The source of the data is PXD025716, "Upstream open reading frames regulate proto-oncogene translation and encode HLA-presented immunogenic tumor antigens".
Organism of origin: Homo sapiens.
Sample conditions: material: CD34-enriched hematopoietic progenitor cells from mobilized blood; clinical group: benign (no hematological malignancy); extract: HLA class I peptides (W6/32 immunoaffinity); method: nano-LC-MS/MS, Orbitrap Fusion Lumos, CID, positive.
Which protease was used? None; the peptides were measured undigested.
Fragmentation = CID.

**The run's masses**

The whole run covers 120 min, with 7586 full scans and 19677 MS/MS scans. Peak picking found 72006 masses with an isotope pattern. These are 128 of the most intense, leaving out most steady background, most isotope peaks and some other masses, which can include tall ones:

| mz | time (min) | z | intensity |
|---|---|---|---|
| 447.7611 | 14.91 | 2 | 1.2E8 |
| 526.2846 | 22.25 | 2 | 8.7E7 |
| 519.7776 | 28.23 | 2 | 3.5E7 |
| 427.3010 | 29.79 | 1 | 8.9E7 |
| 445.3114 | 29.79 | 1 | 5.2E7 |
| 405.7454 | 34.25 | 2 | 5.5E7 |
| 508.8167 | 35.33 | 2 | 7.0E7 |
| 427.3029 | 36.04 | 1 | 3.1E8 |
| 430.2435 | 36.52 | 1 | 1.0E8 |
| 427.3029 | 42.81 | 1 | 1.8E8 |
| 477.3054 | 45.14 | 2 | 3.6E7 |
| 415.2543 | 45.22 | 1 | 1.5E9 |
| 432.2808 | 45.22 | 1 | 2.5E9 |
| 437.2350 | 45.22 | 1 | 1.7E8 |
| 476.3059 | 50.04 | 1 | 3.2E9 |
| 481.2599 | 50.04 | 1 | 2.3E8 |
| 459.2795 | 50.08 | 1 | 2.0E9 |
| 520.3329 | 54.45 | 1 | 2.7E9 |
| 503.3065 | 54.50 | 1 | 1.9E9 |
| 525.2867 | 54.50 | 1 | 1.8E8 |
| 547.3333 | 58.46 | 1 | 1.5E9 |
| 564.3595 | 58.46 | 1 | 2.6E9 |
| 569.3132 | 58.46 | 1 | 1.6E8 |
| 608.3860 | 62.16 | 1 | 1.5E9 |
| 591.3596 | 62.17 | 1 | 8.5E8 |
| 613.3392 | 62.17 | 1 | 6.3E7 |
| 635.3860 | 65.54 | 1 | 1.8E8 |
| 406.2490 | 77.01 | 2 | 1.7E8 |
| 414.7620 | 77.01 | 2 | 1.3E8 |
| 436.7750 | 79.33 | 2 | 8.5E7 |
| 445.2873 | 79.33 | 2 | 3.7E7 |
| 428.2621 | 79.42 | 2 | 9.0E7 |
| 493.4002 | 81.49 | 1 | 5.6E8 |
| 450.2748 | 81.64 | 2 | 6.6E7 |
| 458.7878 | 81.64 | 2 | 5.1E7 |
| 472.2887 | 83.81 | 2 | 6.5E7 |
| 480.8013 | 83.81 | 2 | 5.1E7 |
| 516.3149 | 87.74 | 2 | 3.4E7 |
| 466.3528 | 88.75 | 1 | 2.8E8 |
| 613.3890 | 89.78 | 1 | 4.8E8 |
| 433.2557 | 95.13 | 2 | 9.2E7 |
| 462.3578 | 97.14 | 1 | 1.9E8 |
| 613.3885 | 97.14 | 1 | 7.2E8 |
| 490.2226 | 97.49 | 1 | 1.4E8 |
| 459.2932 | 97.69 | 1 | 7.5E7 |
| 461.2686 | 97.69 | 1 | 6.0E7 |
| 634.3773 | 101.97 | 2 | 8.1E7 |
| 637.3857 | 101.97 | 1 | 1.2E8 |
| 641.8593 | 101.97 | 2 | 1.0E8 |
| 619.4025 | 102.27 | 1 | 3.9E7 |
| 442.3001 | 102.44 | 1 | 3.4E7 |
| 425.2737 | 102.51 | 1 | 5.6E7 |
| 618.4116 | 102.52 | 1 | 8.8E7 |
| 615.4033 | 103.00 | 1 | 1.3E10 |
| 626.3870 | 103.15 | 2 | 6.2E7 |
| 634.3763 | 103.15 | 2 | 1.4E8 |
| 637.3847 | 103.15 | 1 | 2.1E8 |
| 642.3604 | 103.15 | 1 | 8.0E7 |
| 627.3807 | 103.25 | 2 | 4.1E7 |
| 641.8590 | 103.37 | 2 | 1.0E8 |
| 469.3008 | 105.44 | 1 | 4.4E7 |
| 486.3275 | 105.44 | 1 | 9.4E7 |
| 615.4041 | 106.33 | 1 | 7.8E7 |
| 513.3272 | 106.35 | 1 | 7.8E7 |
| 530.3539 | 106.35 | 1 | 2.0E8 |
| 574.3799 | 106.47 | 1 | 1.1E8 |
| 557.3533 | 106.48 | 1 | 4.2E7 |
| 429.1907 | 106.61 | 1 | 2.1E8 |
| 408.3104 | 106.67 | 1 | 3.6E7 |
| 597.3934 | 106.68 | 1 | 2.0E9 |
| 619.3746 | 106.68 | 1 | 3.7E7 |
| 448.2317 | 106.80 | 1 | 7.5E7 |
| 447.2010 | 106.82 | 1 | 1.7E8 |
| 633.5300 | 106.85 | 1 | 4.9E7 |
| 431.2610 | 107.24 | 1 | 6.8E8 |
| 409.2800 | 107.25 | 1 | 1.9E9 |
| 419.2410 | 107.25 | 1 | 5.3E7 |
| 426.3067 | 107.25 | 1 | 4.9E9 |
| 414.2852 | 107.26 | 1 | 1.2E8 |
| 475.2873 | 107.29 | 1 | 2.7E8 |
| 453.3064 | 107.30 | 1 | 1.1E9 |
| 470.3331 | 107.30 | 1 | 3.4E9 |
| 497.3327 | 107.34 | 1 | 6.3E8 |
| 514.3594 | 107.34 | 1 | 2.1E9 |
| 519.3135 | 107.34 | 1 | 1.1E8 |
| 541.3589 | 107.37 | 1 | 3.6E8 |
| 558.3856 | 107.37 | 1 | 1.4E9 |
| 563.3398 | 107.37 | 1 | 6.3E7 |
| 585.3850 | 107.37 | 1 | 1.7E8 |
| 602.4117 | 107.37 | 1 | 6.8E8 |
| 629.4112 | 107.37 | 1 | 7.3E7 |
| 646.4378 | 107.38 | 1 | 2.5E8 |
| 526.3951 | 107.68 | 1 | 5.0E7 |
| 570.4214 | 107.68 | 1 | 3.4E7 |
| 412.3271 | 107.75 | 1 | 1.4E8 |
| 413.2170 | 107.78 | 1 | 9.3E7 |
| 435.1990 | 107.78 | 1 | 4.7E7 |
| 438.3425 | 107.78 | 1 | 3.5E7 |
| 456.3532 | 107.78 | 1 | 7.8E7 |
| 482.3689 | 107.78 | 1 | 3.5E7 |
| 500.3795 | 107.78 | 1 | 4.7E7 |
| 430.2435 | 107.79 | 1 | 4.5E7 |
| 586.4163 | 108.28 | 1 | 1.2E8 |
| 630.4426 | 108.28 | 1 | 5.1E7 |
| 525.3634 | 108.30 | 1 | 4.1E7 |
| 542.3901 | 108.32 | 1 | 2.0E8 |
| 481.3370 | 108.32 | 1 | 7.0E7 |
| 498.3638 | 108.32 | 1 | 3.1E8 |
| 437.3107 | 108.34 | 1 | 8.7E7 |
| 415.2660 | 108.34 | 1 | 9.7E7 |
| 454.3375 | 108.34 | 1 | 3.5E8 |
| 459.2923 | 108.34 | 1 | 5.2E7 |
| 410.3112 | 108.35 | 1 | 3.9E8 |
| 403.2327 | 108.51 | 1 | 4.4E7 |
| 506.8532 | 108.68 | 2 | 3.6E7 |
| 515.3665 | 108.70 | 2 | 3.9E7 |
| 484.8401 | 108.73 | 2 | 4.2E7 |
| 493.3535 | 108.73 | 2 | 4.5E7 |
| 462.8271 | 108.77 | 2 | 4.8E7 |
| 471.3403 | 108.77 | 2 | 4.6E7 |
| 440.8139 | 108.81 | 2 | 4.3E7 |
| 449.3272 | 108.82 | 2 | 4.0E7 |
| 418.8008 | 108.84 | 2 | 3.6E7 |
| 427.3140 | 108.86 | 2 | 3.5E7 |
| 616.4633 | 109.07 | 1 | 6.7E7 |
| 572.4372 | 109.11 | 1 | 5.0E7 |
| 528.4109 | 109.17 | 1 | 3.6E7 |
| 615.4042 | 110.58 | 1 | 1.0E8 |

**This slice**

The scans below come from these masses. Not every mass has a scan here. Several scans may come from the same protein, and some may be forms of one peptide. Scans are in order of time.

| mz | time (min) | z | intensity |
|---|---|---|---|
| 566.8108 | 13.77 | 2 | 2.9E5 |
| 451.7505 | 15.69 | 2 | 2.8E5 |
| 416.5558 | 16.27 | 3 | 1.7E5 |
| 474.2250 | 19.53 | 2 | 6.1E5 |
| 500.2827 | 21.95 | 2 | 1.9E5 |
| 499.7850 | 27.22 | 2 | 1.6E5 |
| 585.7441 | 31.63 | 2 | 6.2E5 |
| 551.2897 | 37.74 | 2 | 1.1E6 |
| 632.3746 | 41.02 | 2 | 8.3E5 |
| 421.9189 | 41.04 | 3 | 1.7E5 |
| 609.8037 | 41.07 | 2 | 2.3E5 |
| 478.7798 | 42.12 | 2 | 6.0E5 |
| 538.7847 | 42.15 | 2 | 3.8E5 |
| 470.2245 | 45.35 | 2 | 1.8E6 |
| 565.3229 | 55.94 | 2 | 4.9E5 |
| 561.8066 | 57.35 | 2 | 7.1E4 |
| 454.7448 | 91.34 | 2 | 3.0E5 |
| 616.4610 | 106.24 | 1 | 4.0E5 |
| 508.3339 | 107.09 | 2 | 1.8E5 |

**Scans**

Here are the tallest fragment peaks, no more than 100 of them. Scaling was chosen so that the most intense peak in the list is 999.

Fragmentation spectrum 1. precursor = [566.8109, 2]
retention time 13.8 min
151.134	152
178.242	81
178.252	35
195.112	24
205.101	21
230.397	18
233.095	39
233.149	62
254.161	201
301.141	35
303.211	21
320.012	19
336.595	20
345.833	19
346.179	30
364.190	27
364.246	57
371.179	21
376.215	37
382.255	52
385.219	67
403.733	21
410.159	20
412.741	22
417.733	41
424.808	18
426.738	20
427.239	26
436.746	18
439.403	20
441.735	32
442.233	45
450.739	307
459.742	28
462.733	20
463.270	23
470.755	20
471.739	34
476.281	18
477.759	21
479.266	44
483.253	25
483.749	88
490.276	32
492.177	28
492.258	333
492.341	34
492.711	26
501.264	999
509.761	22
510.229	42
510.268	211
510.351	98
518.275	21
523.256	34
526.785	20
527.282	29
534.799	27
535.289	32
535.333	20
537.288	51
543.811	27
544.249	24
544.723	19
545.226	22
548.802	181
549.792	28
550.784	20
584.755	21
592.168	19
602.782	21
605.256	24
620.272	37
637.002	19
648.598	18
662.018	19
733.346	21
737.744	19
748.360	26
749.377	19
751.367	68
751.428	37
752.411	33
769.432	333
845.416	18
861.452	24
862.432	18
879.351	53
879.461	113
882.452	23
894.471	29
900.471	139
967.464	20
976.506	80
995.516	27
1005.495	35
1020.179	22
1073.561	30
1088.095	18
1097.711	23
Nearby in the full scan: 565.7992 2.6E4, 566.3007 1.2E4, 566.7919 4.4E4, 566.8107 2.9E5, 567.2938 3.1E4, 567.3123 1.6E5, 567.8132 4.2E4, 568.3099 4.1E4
Fragment ions: 233.149 y2 +TL; 364.190 y3 +M; 751.367 y7; 879.461 y8 +K; 976.506 y9 +P; 254.161 b2 +RP; 382.255 b3 +K; 510.351 b4 +K; 769.432 b7 +SGD; 385.219 b7^2; 900.471 b8 +M; 450.739 b8^2; 501.264 b9^2 +T; 346.179 y3-H2O; 605.256 y6-H2O; 861.452 y8-H2O; 862.432 y8-NH3; 364.246 b3-H2O; 492.341 b4-H2O; 751.428 b7-H2O; 752.411 b7-NH3; 376.215 b7-H2O^2; 441.735 b8-H2O^2; 492.258 b9-H2O^2; 205.101 int. MT-CO; 233.095 int. MT
Shortlist:
#1 RPKKSGDMTL | very high, 99%
Source protein: Biorientation of chromosomes in cell division protein 1-like 1 (BOD1L1, Q8NFC6)

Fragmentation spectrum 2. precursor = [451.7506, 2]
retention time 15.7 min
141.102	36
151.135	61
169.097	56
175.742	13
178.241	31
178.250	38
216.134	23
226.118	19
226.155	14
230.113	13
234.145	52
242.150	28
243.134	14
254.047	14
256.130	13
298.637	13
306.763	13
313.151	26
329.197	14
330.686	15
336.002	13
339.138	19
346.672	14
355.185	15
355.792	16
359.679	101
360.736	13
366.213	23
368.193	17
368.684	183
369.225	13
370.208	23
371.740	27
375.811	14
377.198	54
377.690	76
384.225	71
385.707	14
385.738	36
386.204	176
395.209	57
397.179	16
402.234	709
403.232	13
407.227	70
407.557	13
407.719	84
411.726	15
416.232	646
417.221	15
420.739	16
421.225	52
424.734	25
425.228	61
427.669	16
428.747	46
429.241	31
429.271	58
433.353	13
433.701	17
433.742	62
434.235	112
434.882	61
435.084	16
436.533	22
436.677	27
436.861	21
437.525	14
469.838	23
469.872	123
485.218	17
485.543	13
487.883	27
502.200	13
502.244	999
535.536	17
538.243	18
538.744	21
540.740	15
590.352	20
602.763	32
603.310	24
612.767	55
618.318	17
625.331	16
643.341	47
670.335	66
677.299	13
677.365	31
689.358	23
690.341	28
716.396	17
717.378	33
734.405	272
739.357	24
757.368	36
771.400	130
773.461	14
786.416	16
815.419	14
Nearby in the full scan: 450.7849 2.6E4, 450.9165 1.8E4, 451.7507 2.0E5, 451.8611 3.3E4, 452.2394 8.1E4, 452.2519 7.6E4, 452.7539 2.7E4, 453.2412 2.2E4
Fragment ions: 590.352 y5; 734.405 y7 +GS; 416.232 y8^2 +P; 169.097 b2 +AP; 226.118 b3 +G; 313.151 b4 +S; 643.341 b7 +KTT; 771.400 b8 +Q; 386.204 b8^2; 242.150 y2-H2O; 243.134 y2-NH3; 330.686 y6-NH3^2; 716.396 y7-H2O; 717.378 y7-NH3; 407.227 y8-H2O^2; 407.719 y8-NH3^2; 625.331 b7-H2O; 377.198 b8-H2O^2; 377.690 b8-NH3^2; 141.102 a2; 370.208 int. PGSK
Shortlist:
#1 APGSKTTQL | very high, 99%
Source protein: RNA cytosine C(5)-methyltransferase NSUN2 (NSUN2, Q08J23)

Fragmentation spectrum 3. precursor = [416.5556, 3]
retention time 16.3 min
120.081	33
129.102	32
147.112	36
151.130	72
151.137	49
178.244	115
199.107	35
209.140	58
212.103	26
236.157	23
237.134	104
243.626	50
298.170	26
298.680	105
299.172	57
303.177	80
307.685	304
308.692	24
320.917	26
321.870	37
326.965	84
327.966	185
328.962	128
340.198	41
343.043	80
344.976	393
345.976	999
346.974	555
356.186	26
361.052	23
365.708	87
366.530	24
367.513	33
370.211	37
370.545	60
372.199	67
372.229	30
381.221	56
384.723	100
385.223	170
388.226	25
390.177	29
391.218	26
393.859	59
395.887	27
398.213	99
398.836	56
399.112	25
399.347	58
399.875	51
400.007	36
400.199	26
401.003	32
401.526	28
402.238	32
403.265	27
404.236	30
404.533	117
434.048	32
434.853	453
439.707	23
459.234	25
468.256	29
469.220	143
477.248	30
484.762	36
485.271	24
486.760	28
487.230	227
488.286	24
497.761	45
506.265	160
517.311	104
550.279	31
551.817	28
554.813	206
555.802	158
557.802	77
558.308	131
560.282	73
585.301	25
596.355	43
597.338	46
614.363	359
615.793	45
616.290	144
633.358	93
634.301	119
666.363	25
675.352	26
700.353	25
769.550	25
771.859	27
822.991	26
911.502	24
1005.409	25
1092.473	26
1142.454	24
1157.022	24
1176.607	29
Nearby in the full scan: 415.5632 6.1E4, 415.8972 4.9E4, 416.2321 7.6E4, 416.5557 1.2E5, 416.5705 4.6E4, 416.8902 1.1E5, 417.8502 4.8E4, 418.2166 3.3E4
Fragment ions: 147.112 y1 +K; 403.265 y3 +KQ; 517.311 y4 +N; 614.363 y5 +P; 307.685 y5^2; 381.221 y6^2 +F; 506.265 y8^2 +YS; 555.802 y9^2 +V; 237.134 b2 +HV; 400.199 b3 +Y; 487.230 b4 +S; 634.301 b5 +F; 129.102 y1-H2O; 597.338 y5-NH3; 299.172 y5-NH3^2; 497.761 y8-NH3^2; 469.220 b4-H2O; 616.290 b5-H2O; 209.140 a2; 372.199 a3; 459.234 a4; 340.198 int. PNK; 468.256 int. PNKQ; 120.081 F immonium
Shortlist:
#1 HVYSFPNKQK | very high, 99%
Source protein: Paxillin (PXN, P49023)

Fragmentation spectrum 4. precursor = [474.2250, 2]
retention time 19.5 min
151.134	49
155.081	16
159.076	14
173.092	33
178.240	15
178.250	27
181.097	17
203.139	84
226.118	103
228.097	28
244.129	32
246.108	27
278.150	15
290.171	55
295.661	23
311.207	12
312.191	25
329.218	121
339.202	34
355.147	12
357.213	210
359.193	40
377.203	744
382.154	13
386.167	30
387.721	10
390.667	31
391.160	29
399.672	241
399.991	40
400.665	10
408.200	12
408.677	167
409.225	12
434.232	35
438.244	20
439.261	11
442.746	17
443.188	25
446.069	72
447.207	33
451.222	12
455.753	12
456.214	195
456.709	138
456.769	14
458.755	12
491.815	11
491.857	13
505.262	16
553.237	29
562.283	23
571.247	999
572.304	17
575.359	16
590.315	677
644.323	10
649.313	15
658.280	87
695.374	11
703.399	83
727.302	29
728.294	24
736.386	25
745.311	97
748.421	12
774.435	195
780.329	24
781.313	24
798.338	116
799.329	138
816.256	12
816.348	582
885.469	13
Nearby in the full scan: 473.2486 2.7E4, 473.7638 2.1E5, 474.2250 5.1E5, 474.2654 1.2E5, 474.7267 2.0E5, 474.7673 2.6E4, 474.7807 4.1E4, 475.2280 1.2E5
Fragment ions: 203.139 y2 +AL; 290.171 y3 +S; 377.203 y4 +S; 505.262 y5 +Q; 562.283 y6 +G; 649.313 y7 +S; 386.167 b4; 443.188 b5 +G; 571.247 b6 +Q; 658.280 b7 +S; 745.311 b8 +S; 816.348 b9 +A; 359.193 y4-H2O; 553.237 b6-H2O; 727.302 b8-H2O; 798.338 b9-H2O; 799.329 b9-NH3; 159.076 int. SA; 228.097 int. SSA-H2O; 246.108 int. SSA
Shortlist:
#1 SPNSGQSSAL | very high, 99%
Source protein: Glucocorticoid-induced transcript 1 protein (GLCCI1, Q86VQ1)
Apparently also in the isolation window: ATALPTGTSK, 2+, precursor 473.76. Ions: 173.092 b2; 244.129 b3; 357.213 b4; 590.315 y6; 703.399 y7; 774.435 y8

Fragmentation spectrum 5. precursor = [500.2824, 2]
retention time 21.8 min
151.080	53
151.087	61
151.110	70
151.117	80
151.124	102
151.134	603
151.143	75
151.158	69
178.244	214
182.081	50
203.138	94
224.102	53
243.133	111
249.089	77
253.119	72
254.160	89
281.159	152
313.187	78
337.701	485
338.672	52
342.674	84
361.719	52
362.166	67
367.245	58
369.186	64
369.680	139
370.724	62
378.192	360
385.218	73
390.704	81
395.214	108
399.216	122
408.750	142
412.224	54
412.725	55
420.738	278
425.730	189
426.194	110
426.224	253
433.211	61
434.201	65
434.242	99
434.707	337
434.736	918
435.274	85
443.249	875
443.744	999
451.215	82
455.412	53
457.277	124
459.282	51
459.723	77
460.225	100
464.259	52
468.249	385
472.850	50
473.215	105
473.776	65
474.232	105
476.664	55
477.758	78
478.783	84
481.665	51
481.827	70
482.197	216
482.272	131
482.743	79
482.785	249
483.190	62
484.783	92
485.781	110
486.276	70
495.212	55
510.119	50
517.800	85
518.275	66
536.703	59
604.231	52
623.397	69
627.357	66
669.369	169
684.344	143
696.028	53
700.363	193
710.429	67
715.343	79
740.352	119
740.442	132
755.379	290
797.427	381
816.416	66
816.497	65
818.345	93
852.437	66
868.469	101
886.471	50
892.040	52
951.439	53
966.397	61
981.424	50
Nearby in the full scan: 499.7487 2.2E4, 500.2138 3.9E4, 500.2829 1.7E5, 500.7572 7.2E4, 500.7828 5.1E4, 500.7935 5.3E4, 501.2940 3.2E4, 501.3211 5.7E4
Fragment ions: none made
Shortlist: unidentified

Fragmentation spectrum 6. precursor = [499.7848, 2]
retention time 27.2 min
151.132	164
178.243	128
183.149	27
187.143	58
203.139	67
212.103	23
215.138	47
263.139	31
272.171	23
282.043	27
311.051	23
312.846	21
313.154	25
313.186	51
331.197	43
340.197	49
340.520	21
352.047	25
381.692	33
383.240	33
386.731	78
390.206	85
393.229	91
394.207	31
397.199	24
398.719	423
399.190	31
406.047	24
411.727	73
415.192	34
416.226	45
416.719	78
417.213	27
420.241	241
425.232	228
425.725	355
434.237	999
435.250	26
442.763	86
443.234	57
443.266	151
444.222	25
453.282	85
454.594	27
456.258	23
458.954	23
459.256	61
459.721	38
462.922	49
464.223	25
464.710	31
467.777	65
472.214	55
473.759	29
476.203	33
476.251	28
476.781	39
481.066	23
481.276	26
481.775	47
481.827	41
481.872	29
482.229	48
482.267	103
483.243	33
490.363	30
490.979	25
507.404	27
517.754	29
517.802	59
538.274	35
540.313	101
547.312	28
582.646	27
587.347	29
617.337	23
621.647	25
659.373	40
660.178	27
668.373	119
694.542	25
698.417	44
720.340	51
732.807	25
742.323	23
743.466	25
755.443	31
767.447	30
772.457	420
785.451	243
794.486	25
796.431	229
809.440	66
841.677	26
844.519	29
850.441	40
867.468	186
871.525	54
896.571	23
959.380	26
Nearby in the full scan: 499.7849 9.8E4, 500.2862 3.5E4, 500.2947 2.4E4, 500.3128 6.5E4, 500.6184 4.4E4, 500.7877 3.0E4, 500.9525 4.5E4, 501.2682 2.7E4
Fragment ions: 203.139 y2 +AL; 331.197 y3 +Q; 459.256 y4 +Q; 659.373 y6 +IS; 442.763 y8^2 +PK; 212.103 b2 +NP; 340.197 b3 +K; 453.282 b4 +I; 540.313 b5 +S; 668.373 b6 +Q; 796.431 b7 +Q; 398.719 b7^2; 867.468 b8 +A; 434.237 b8^2; 313.186 y3-H2O; 390.206 b7-NH3^2; 850.441 b8-NH3; 425.232 b8-H2O^2; 425.725 b8-NH3^2; 415.192 int. SQQA
Shortlist:
#1 NPKISQQAL | very high, 99%
Source protein: Tetratricopeptide repeat protein 5 (TTC5, Q8N0Z6)

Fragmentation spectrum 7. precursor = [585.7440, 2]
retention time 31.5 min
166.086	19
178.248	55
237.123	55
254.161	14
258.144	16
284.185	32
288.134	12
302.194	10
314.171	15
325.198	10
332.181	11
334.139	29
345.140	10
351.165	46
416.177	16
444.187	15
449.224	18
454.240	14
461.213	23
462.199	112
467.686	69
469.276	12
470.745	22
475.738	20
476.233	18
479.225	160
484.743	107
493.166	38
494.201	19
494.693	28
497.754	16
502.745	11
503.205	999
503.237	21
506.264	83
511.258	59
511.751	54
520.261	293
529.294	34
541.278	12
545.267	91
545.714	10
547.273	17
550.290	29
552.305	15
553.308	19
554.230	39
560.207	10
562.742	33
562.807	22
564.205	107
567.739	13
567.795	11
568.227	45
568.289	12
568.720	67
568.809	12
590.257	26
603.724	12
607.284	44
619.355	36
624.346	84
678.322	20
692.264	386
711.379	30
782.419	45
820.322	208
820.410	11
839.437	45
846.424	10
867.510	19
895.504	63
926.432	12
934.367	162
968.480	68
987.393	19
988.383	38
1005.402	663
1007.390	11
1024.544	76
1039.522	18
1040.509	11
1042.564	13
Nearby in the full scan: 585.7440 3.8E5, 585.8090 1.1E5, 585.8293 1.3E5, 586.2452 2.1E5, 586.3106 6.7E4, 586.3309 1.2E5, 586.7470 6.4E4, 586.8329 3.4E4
Fragment ions: 166.086 y1 +F; 237.123 y2 +A; 351.165 y3 +N; 479.225 y4 +Q; 607.284 y5 +Q; 678.322 y6 +A; 493.166 b4; 564.205 b5 +A; 692.264 b6 +Q; 820.322 b7 +Q; 934.367 b8 +N; 467.686 b8^2; 1005.402 b9 +A; 503.205 b9^2; 334.139 y3-NH3; 461.213 y4-H2O; 462.199 y4-NH3; 590.257 y5-NH3; 987.393 b9-H2O; 988.383 b9-NH3; 494.201 b9-H2O^2; 494.693 b9-NH3^2
Shortlist:
#1 [Gln->pyro-Glu]-QHDEAQQNAF | very high, 99%
Source protein: Immunoglobulin G-binding protein A (spa, P38507, Staphylococcus aureus), a common contaminant
Apparently also in the isolation window: APREGISQEAL, 2+, precursor 585.81. Ions: 325.198 b3; 332.181 y3; 454.240 b4; 547.273 y5; 624.346 b6; 711.379 b7; 839.437 b8; 846.424 y8; 968.480 b9; 1039.522 b10

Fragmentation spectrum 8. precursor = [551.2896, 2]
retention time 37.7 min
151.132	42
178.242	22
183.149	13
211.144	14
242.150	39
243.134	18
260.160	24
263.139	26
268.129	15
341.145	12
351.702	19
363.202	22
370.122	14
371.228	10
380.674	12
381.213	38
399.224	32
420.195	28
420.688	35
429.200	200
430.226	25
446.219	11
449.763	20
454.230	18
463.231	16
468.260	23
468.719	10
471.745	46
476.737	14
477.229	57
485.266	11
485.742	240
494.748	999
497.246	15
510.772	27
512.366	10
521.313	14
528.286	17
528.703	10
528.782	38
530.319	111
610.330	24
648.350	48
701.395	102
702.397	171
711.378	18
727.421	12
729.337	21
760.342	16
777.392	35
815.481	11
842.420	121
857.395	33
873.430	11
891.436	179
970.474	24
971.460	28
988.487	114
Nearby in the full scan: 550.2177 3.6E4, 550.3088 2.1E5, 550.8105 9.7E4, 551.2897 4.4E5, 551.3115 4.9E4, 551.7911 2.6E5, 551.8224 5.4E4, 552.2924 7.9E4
Fragment ions: 260.160 y2 +QL; 648.350 y5 +RTM; 777.392 y6 +E; 891.436 y7 +N; 446.219 y7^2; 988.487 y8 +P; 494.748 y8^2; 211.144 b2 +IP; 454.230 b4 +NE; 610.330 b5 +R; 711.378 b6 +T; 842.420 b7 +M; 970.474 b8 +Q; 485.742 b8^2; 242.150 y2-H2O; 243.134 y2-NH3; 873.430 y7-H2O; 971.460 y8-NH3; 476.737 b8-H2O^2; 477.229 b8-NH3^2; 183.149 a2; 341.145 int. PNE; 497.246 int. PNER; 729.337 int. PNERTM
Shortlist:
#1 IPNERTMQL | very high, 99%
Source protein: Vacuolar protein sorting-associated protein 52 homolog (VPS52, Q8N1B4)

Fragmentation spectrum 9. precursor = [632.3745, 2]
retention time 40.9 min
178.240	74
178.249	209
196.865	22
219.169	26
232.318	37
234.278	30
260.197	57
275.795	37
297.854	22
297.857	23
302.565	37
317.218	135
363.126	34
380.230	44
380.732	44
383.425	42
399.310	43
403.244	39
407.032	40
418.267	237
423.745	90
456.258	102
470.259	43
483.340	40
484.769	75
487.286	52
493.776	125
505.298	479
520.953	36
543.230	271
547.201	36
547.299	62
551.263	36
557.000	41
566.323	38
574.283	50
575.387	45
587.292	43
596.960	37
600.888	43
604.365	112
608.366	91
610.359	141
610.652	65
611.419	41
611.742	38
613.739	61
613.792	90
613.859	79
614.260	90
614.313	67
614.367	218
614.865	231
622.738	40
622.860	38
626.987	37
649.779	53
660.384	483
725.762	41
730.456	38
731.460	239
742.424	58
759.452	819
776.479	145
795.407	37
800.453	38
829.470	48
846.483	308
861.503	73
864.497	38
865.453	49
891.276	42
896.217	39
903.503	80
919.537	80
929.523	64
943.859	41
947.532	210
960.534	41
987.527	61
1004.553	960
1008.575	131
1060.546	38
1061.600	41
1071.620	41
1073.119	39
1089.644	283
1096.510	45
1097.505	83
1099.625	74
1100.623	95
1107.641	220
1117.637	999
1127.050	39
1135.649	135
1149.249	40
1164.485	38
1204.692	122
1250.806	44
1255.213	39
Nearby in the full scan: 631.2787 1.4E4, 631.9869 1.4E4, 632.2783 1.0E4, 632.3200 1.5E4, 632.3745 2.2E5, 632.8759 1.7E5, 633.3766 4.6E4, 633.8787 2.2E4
Fragment ions: 260.197 y2 +LK; 317.218 y3 +G; 418.267 y4 +T; 505.298 y5 +S; 604.365 y6 +V; 861.503 y9 +SGL; 1008.575 y10 +F; 1107.641 y11 +V; 403.244 b3 +RVF; 547.299 b5 +SG; 660.384 b6 +L; 759.452 b7 +V; 380.230 b7^2; 846.483 b8 +S; 423.745 b8^2; 947.532 b9 +T; 1004.553 b10 +G; 1117.637 b11 +L; 487.286 y5-H2O; 742.424 b7-NH3; 929.523 b9-H2O; 987.527 b10-NH3; 493.776 b10-H2O^2; 1099.625 b11-H2O; 731.460 a7; 919.537 a9; 1089.644 a11; 1100.623 b11-H2O M+1
Shortlist:
#1 RVFSGLVSTGLK | very high, 99%
Source protein: Elongation factor 2 (EEF2, P13639)

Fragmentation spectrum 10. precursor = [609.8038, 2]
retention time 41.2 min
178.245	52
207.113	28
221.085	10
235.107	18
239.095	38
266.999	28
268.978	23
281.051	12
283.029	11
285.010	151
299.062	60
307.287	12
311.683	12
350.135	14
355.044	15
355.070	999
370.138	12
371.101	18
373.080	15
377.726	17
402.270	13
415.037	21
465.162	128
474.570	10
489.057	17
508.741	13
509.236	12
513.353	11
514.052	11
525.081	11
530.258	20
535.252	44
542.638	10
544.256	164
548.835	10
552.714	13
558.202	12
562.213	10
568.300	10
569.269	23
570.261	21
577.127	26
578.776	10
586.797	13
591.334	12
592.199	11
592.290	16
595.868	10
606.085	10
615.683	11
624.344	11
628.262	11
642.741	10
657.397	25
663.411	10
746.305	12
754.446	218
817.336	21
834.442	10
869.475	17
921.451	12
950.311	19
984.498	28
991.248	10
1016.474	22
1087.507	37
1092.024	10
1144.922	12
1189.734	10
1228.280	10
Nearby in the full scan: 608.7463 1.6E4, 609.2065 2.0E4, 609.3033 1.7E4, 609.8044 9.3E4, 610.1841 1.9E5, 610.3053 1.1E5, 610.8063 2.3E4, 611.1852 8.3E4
Fragment ions: 402.270 y4; 657.397 y7 +PSA; 754.446 y8 +P; 377.726 y8^2; 869.475 y9 +D; 984.498 y10 +D; 235.107 b2 +SF; 350.135 b3 +D; 465.162 b4 +D; 562.213 b5 +P; 746.305 b7 +PS; 817.336 b8 +A; 1016.474 b10 +KA; 508.741 b10^2; 1087.507 b11 +A; 544.256 b11^2; 535.252 b11-H2O^2; 207.113 a2
Shortlist:
#1 SFDDPPSAKAAI | very high, 99%
Source protein: RNA-binding protein FUS (FUS, P35637) (or a close relative)

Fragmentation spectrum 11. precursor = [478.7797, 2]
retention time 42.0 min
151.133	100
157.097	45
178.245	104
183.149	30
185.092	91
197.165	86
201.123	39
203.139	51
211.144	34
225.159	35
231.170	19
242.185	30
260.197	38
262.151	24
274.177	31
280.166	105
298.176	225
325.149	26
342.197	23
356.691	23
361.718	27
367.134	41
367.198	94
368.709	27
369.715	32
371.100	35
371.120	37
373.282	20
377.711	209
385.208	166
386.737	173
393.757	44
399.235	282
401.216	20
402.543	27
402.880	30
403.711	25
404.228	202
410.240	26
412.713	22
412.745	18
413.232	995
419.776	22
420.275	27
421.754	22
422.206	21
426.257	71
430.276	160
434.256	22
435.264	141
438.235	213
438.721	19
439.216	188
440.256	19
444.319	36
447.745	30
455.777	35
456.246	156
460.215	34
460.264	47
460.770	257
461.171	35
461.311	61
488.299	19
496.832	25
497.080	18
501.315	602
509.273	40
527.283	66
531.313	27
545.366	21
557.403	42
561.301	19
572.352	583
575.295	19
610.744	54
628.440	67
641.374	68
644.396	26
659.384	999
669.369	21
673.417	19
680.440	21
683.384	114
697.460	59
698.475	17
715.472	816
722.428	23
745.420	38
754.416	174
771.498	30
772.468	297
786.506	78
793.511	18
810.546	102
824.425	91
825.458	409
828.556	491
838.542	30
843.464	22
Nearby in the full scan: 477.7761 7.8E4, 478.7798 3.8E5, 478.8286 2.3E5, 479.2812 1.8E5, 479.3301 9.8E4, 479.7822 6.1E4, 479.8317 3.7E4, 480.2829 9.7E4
Fragment ions: 203.139 y2 +AL; 274.177 y3 +A; 430.276 y4 +R; 501.315 y5 +A; 572.352 y6 +A; 659.384 y7 +S; 772.468 y8 +L; 386.737 y8^2; 435.264 y9^2 +P; 185.092 b2 +SP; 298.176 b3 +L; 385.208 b4 +S; 456.246 b5 +A; 527.283 b6 +A; 683.384 b7 +R; 342.197 b7^2; 754.416 b8 +A; 377.711 b8^2; 825.458 b9 +A; 413.232 b9^2; 641.374 y7-H2O; 426.257 y9-H2O^2; 280.166 b3-H2O; 367.198 b4-H2O; 438.235 b5-H2O; 509.273 b6-H2O; 368.709 b8-H2O^2; 404.228 b9-H2O^2; 157.097 a2; 183.149 int. PL-CO; 201.123 int. LS; 211.144 int. PL
Shortlist:
#1 SPLSAARAAL | very high, 99%
Source protein: Polyprenol dehydrogenase (DHRSX, Q8N5I4)

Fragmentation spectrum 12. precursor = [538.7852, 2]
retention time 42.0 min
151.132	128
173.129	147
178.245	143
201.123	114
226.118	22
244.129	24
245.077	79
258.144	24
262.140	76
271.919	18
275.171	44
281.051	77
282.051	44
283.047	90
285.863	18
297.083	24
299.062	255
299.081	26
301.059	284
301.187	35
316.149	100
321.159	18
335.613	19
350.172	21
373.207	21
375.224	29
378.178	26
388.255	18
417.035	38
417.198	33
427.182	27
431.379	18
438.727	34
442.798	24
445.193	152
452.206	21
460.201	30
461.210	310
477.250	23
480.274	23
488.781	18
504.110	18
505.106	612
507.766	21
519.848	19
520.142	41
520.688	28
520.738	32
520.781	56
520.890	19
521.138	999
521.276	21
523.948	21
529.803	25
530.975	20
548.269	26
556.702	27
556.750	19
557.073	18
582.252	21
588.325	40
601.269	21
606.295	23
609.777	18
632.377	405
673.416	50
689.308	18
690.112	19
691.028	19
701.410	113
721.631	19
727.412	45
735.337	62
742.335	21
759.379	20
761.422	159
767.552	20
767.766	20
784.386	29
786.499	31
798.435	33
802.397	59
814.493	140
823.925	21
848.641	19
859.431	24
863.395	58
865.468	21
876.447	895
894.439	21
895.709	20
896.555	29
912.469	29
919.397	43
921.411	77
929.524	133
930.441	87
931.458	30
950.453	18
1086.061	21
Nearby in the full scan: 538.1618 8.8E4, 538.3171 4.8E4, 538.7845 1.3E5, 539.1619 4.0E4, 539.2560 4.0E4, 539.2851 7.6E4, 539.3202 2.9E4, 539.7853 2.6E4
Fragment ions: 275.171 y2 +QK; 388.255 y3 +I; 632.377 y5 +PF; 761.422 y6 +E; 876.447 y7 +D; 438.727 y7^2; 201.123 b2 +SL; 316.149 b3 +D; 445.193 b4 +E; 689.308 b6 +PF; 802.397 b7 +I; 258.144 y2-NH3; 427.182 b4-H2O; 784.386 b7-H2O; 173.129 a2; 417.198 a4
Shortlist:
#1 SLDEPFIQK | very high, 99%
Source protein: Adenomatous polyposis coli protein (APC, P25054)
Apparently also in the isolation window: RLFGNILDK, 2+, precursor 538.32. Ions: 262.140 y2; 375.224 y3; 588.325 b5; 701.410 b6; 814.493 b7; 929.524 b8

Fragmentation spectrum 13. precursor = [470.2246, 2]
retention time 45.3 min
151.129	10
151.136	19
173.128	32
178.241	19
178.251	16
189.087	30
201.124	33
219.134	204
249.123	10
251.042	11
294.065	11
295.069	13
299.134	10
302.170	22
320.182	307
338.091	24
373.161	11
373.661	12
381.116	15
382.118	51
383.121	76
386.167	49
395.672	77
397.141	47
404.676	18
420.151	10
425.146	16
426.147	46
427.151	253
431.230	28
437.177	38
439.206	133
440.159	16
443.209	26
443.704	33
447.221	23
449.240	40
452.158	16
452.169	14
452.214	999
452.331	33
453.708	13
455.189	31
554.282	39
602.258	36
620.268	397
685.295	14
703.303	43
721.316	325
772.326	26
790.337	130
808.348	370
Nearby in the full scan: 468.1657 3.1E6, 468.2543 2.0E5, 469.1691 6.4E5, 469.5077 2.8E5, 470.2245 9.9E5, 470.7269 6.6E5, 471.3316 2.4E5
Fragment ions: 219.134 y2 +SL; 320.182 y3 +T; 554.282 y5 +SF; 299.134 b3 +SPN; 386.167 b4 +S; 620.268 b6 +SF; 721.316 b7 +T; 808.348 b8 +S; 201.124 y2-H2O; 302.170 y3-H2O; 449.240 y4-H2O; 455.189 b5-H2O; 602.258 b6-H2O; 703.303 b7-H2O; 790.337 b8-H2O; 189.087 int. TS; 249.123 int. FT
Shortlist:
#1 SPNSSFTSL | very high, 99%
Source protein: Hematopoietically-expressed homeobox protein HHEX (HHEX, Q03014)

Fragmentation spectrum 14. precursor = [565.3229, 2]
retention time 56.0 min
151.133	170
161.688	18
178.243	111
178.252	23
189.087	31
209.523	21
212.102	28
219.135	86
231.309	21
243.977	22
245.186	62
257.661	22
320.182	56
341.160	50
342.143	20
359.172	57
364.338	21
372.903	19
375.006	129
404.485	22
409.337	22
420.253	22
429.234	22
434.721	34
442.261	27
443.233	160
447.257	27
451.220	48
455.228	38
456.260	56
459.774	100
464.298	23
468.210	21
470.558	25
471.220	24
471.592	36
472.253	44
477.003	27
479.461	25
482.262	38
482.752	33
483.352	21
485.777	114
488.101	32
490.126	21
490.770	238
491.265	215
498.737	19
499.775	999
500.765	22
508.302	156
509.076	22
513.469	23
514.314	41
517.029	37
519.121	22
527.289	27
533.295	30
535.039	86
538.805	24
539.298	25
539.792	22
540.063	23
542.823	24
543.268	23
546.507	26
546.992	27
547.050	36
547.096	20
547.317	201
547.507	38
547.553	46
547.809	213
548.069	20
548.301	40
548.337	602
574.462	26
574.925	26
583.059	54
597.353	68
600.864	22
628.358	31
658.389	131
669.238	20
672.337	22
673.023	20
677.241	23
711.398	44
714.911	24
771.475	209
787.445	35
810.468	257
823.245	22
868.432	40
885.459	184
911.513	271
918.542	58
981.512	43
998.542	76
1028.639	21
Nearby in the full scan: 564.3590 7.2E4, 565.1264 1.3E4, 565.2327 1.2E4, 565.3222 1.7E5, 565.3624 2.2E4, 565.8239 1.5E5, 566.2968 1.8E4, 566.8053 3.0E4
Fragment ions: 245.186 y2 +LL; 658.389 y5 +RQE; 771.475 y6 +L; 918.542 y7 +F; 459.774 y7^2; 508.302 y8^2 +P; 212.102 b2 +NP; 359.172 b3 +F; 472.253 b4 +L; 628.358 b5 +R; 885.459 b7 +QE; 443.233 b7^2; 998.542 b8 +L; 499.775 b8^2; 341.160 b3-H2O; 342.143 b3-NH3; 455.228 b4-NH3; 868.432 b7-NH3; 434.721 b7-NH3^2; 981.512 b8-NH3; 490.770 b8-H2O^2; 491.265 b8-NH3^2; 514.314 int. PFLR
Shortlist:
#1 NPFLRQELL | very high, 99%
Source protein: Cytoskeleton-associated protein 5 (CKAP5, Q14008)
Apparently also in the isolation window: MPRIVNVTSL, 2+, precursor 565.32. Ions: 219.135 y2; 320.182 y3; 533.295 y5; 597.353 b5; 711.398 b6; 810.468 b7; 911.513 b8

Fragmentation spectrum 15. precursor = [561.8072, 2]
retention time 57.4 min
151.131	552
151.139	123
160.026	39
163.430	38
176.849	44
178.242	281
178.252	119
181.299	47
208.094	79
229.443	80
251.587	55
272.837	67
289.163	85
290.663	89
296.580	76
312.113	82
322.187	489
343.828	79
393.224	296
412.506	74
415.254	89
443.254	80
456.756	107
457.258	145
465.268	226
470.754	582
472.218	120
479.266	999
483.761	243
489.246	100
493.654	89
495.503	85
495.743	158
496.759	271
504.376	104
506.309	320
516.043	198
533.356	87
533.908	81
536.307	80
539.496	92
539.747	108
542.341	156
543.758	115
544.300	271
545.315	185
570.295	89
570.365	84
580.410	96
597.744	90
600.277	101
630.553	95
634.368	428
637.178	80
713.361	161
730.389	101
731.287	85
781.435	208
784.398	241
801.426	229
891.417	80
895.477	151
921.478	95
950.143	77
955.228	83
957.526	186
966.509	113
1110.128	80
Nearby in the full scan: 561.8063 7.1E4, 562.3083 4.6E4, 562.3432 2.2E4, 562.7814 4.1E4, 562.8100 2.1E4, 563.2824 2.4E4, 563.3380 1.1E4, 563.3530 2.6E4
Fragment ions: 322.187 y2 +RF; 393.224 y3 +A; 506.309 y4 +L; 634.368 y5 +Q; 781.435 y6 +F; 895.477 y7 +N; 966.509 y8 +A; 483.761 y8^2; 489.246 b5; 730.389 b7 +QL; 801.426 b8 +A; 957.526 b9 +R; 479.266 b9^2; 472.218 b5-NH3; 600.277 b6-NH3; 713.361 b7-NH3; 784.398 b8-NH3; 470.754 b9-NH3^2
Shortlist:
#1 GVANFQLARF | very high, 99%
Source protein: NADPH oxidase activator 1 (NOXA1, Q86UR1)

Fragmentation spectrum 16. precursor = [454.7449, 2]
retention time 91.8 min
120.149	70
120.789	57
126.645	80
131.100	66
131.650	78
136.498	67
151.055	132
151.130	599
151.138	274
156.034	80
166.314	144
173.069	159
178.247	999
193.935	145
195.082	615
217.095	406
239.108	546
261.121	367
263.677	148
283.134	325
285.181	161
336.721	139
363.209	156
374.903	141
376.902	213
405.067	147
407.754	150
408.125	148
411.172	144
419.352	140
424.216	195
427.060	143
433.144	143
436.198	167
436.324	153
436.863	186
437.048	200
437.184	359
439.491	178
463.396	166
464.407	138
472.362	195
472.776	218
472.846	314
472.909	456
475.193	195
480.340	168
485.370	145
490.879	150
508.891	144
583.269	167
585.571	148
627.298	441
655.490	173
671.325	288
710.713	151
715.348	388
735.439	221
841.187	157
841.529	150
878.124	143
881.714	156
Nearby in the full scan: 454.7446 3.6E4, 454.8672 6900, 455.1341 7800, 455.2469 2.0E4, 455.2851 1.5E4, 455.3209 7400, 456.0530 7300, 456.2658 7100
Fragment ions: none made
Shortlist: none found

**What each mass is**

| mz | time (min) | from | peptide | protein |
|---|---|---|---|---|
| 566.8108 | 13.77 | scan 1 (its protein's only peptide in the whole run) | RPKKSGDMTL | BOD1L1 (rests on one peptide) |
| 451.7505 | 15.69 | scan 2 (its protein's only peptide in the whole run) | APGSKTTQL | NSUN2 (rests on one peptide) |
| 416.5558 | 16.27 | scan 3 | HVYSFPNKQK | PXN |
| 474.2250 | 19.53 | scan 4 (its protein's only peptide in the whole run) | SPNSGQSSAL | GLCCI1 (rests on one peptide) |
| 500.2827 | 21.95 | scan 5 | unknown | - |
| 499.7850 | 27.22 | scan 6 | NPKISQQAL | TTC5 |
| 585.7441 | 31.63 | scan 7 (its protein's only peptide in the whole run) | [Gln->pyro-Glu]-QHDEAQQNAF | spa of Staphylococcus aureus, a contaminant (rests on one peptide) |
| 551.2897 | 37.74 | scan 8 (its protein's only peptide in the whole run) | IPNERTMQL | VPS52 (rests on one peptide) |
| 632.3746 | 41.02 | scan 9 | RVFSGLVSTGLK | EEF2 |
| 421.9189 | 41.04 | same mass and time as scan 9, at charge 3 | RVFSGLVSTGLK | EEF2 |
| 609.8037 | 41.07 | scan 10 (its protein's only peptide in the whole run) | SFDDPPSAKAAI | FUS (or a close relative) (rests on one peptide) |
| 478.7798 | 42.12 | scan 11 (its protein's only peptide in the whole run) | SPLSAARAAL | DHRSX (rests on one peptide) |
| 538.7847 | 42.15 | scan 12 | SLDEPFIQK | APC |
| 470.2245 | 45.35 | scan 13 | SPNSSFTSL | HHEX |
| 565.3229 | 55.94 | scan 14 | NPFLRQELL | CKAP5 |
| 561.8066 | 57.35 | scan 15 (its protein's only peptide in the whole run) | GVANFQLARF | NOXA1 (rests on one peptide) |
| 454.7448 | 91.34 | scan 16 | unknown | - |
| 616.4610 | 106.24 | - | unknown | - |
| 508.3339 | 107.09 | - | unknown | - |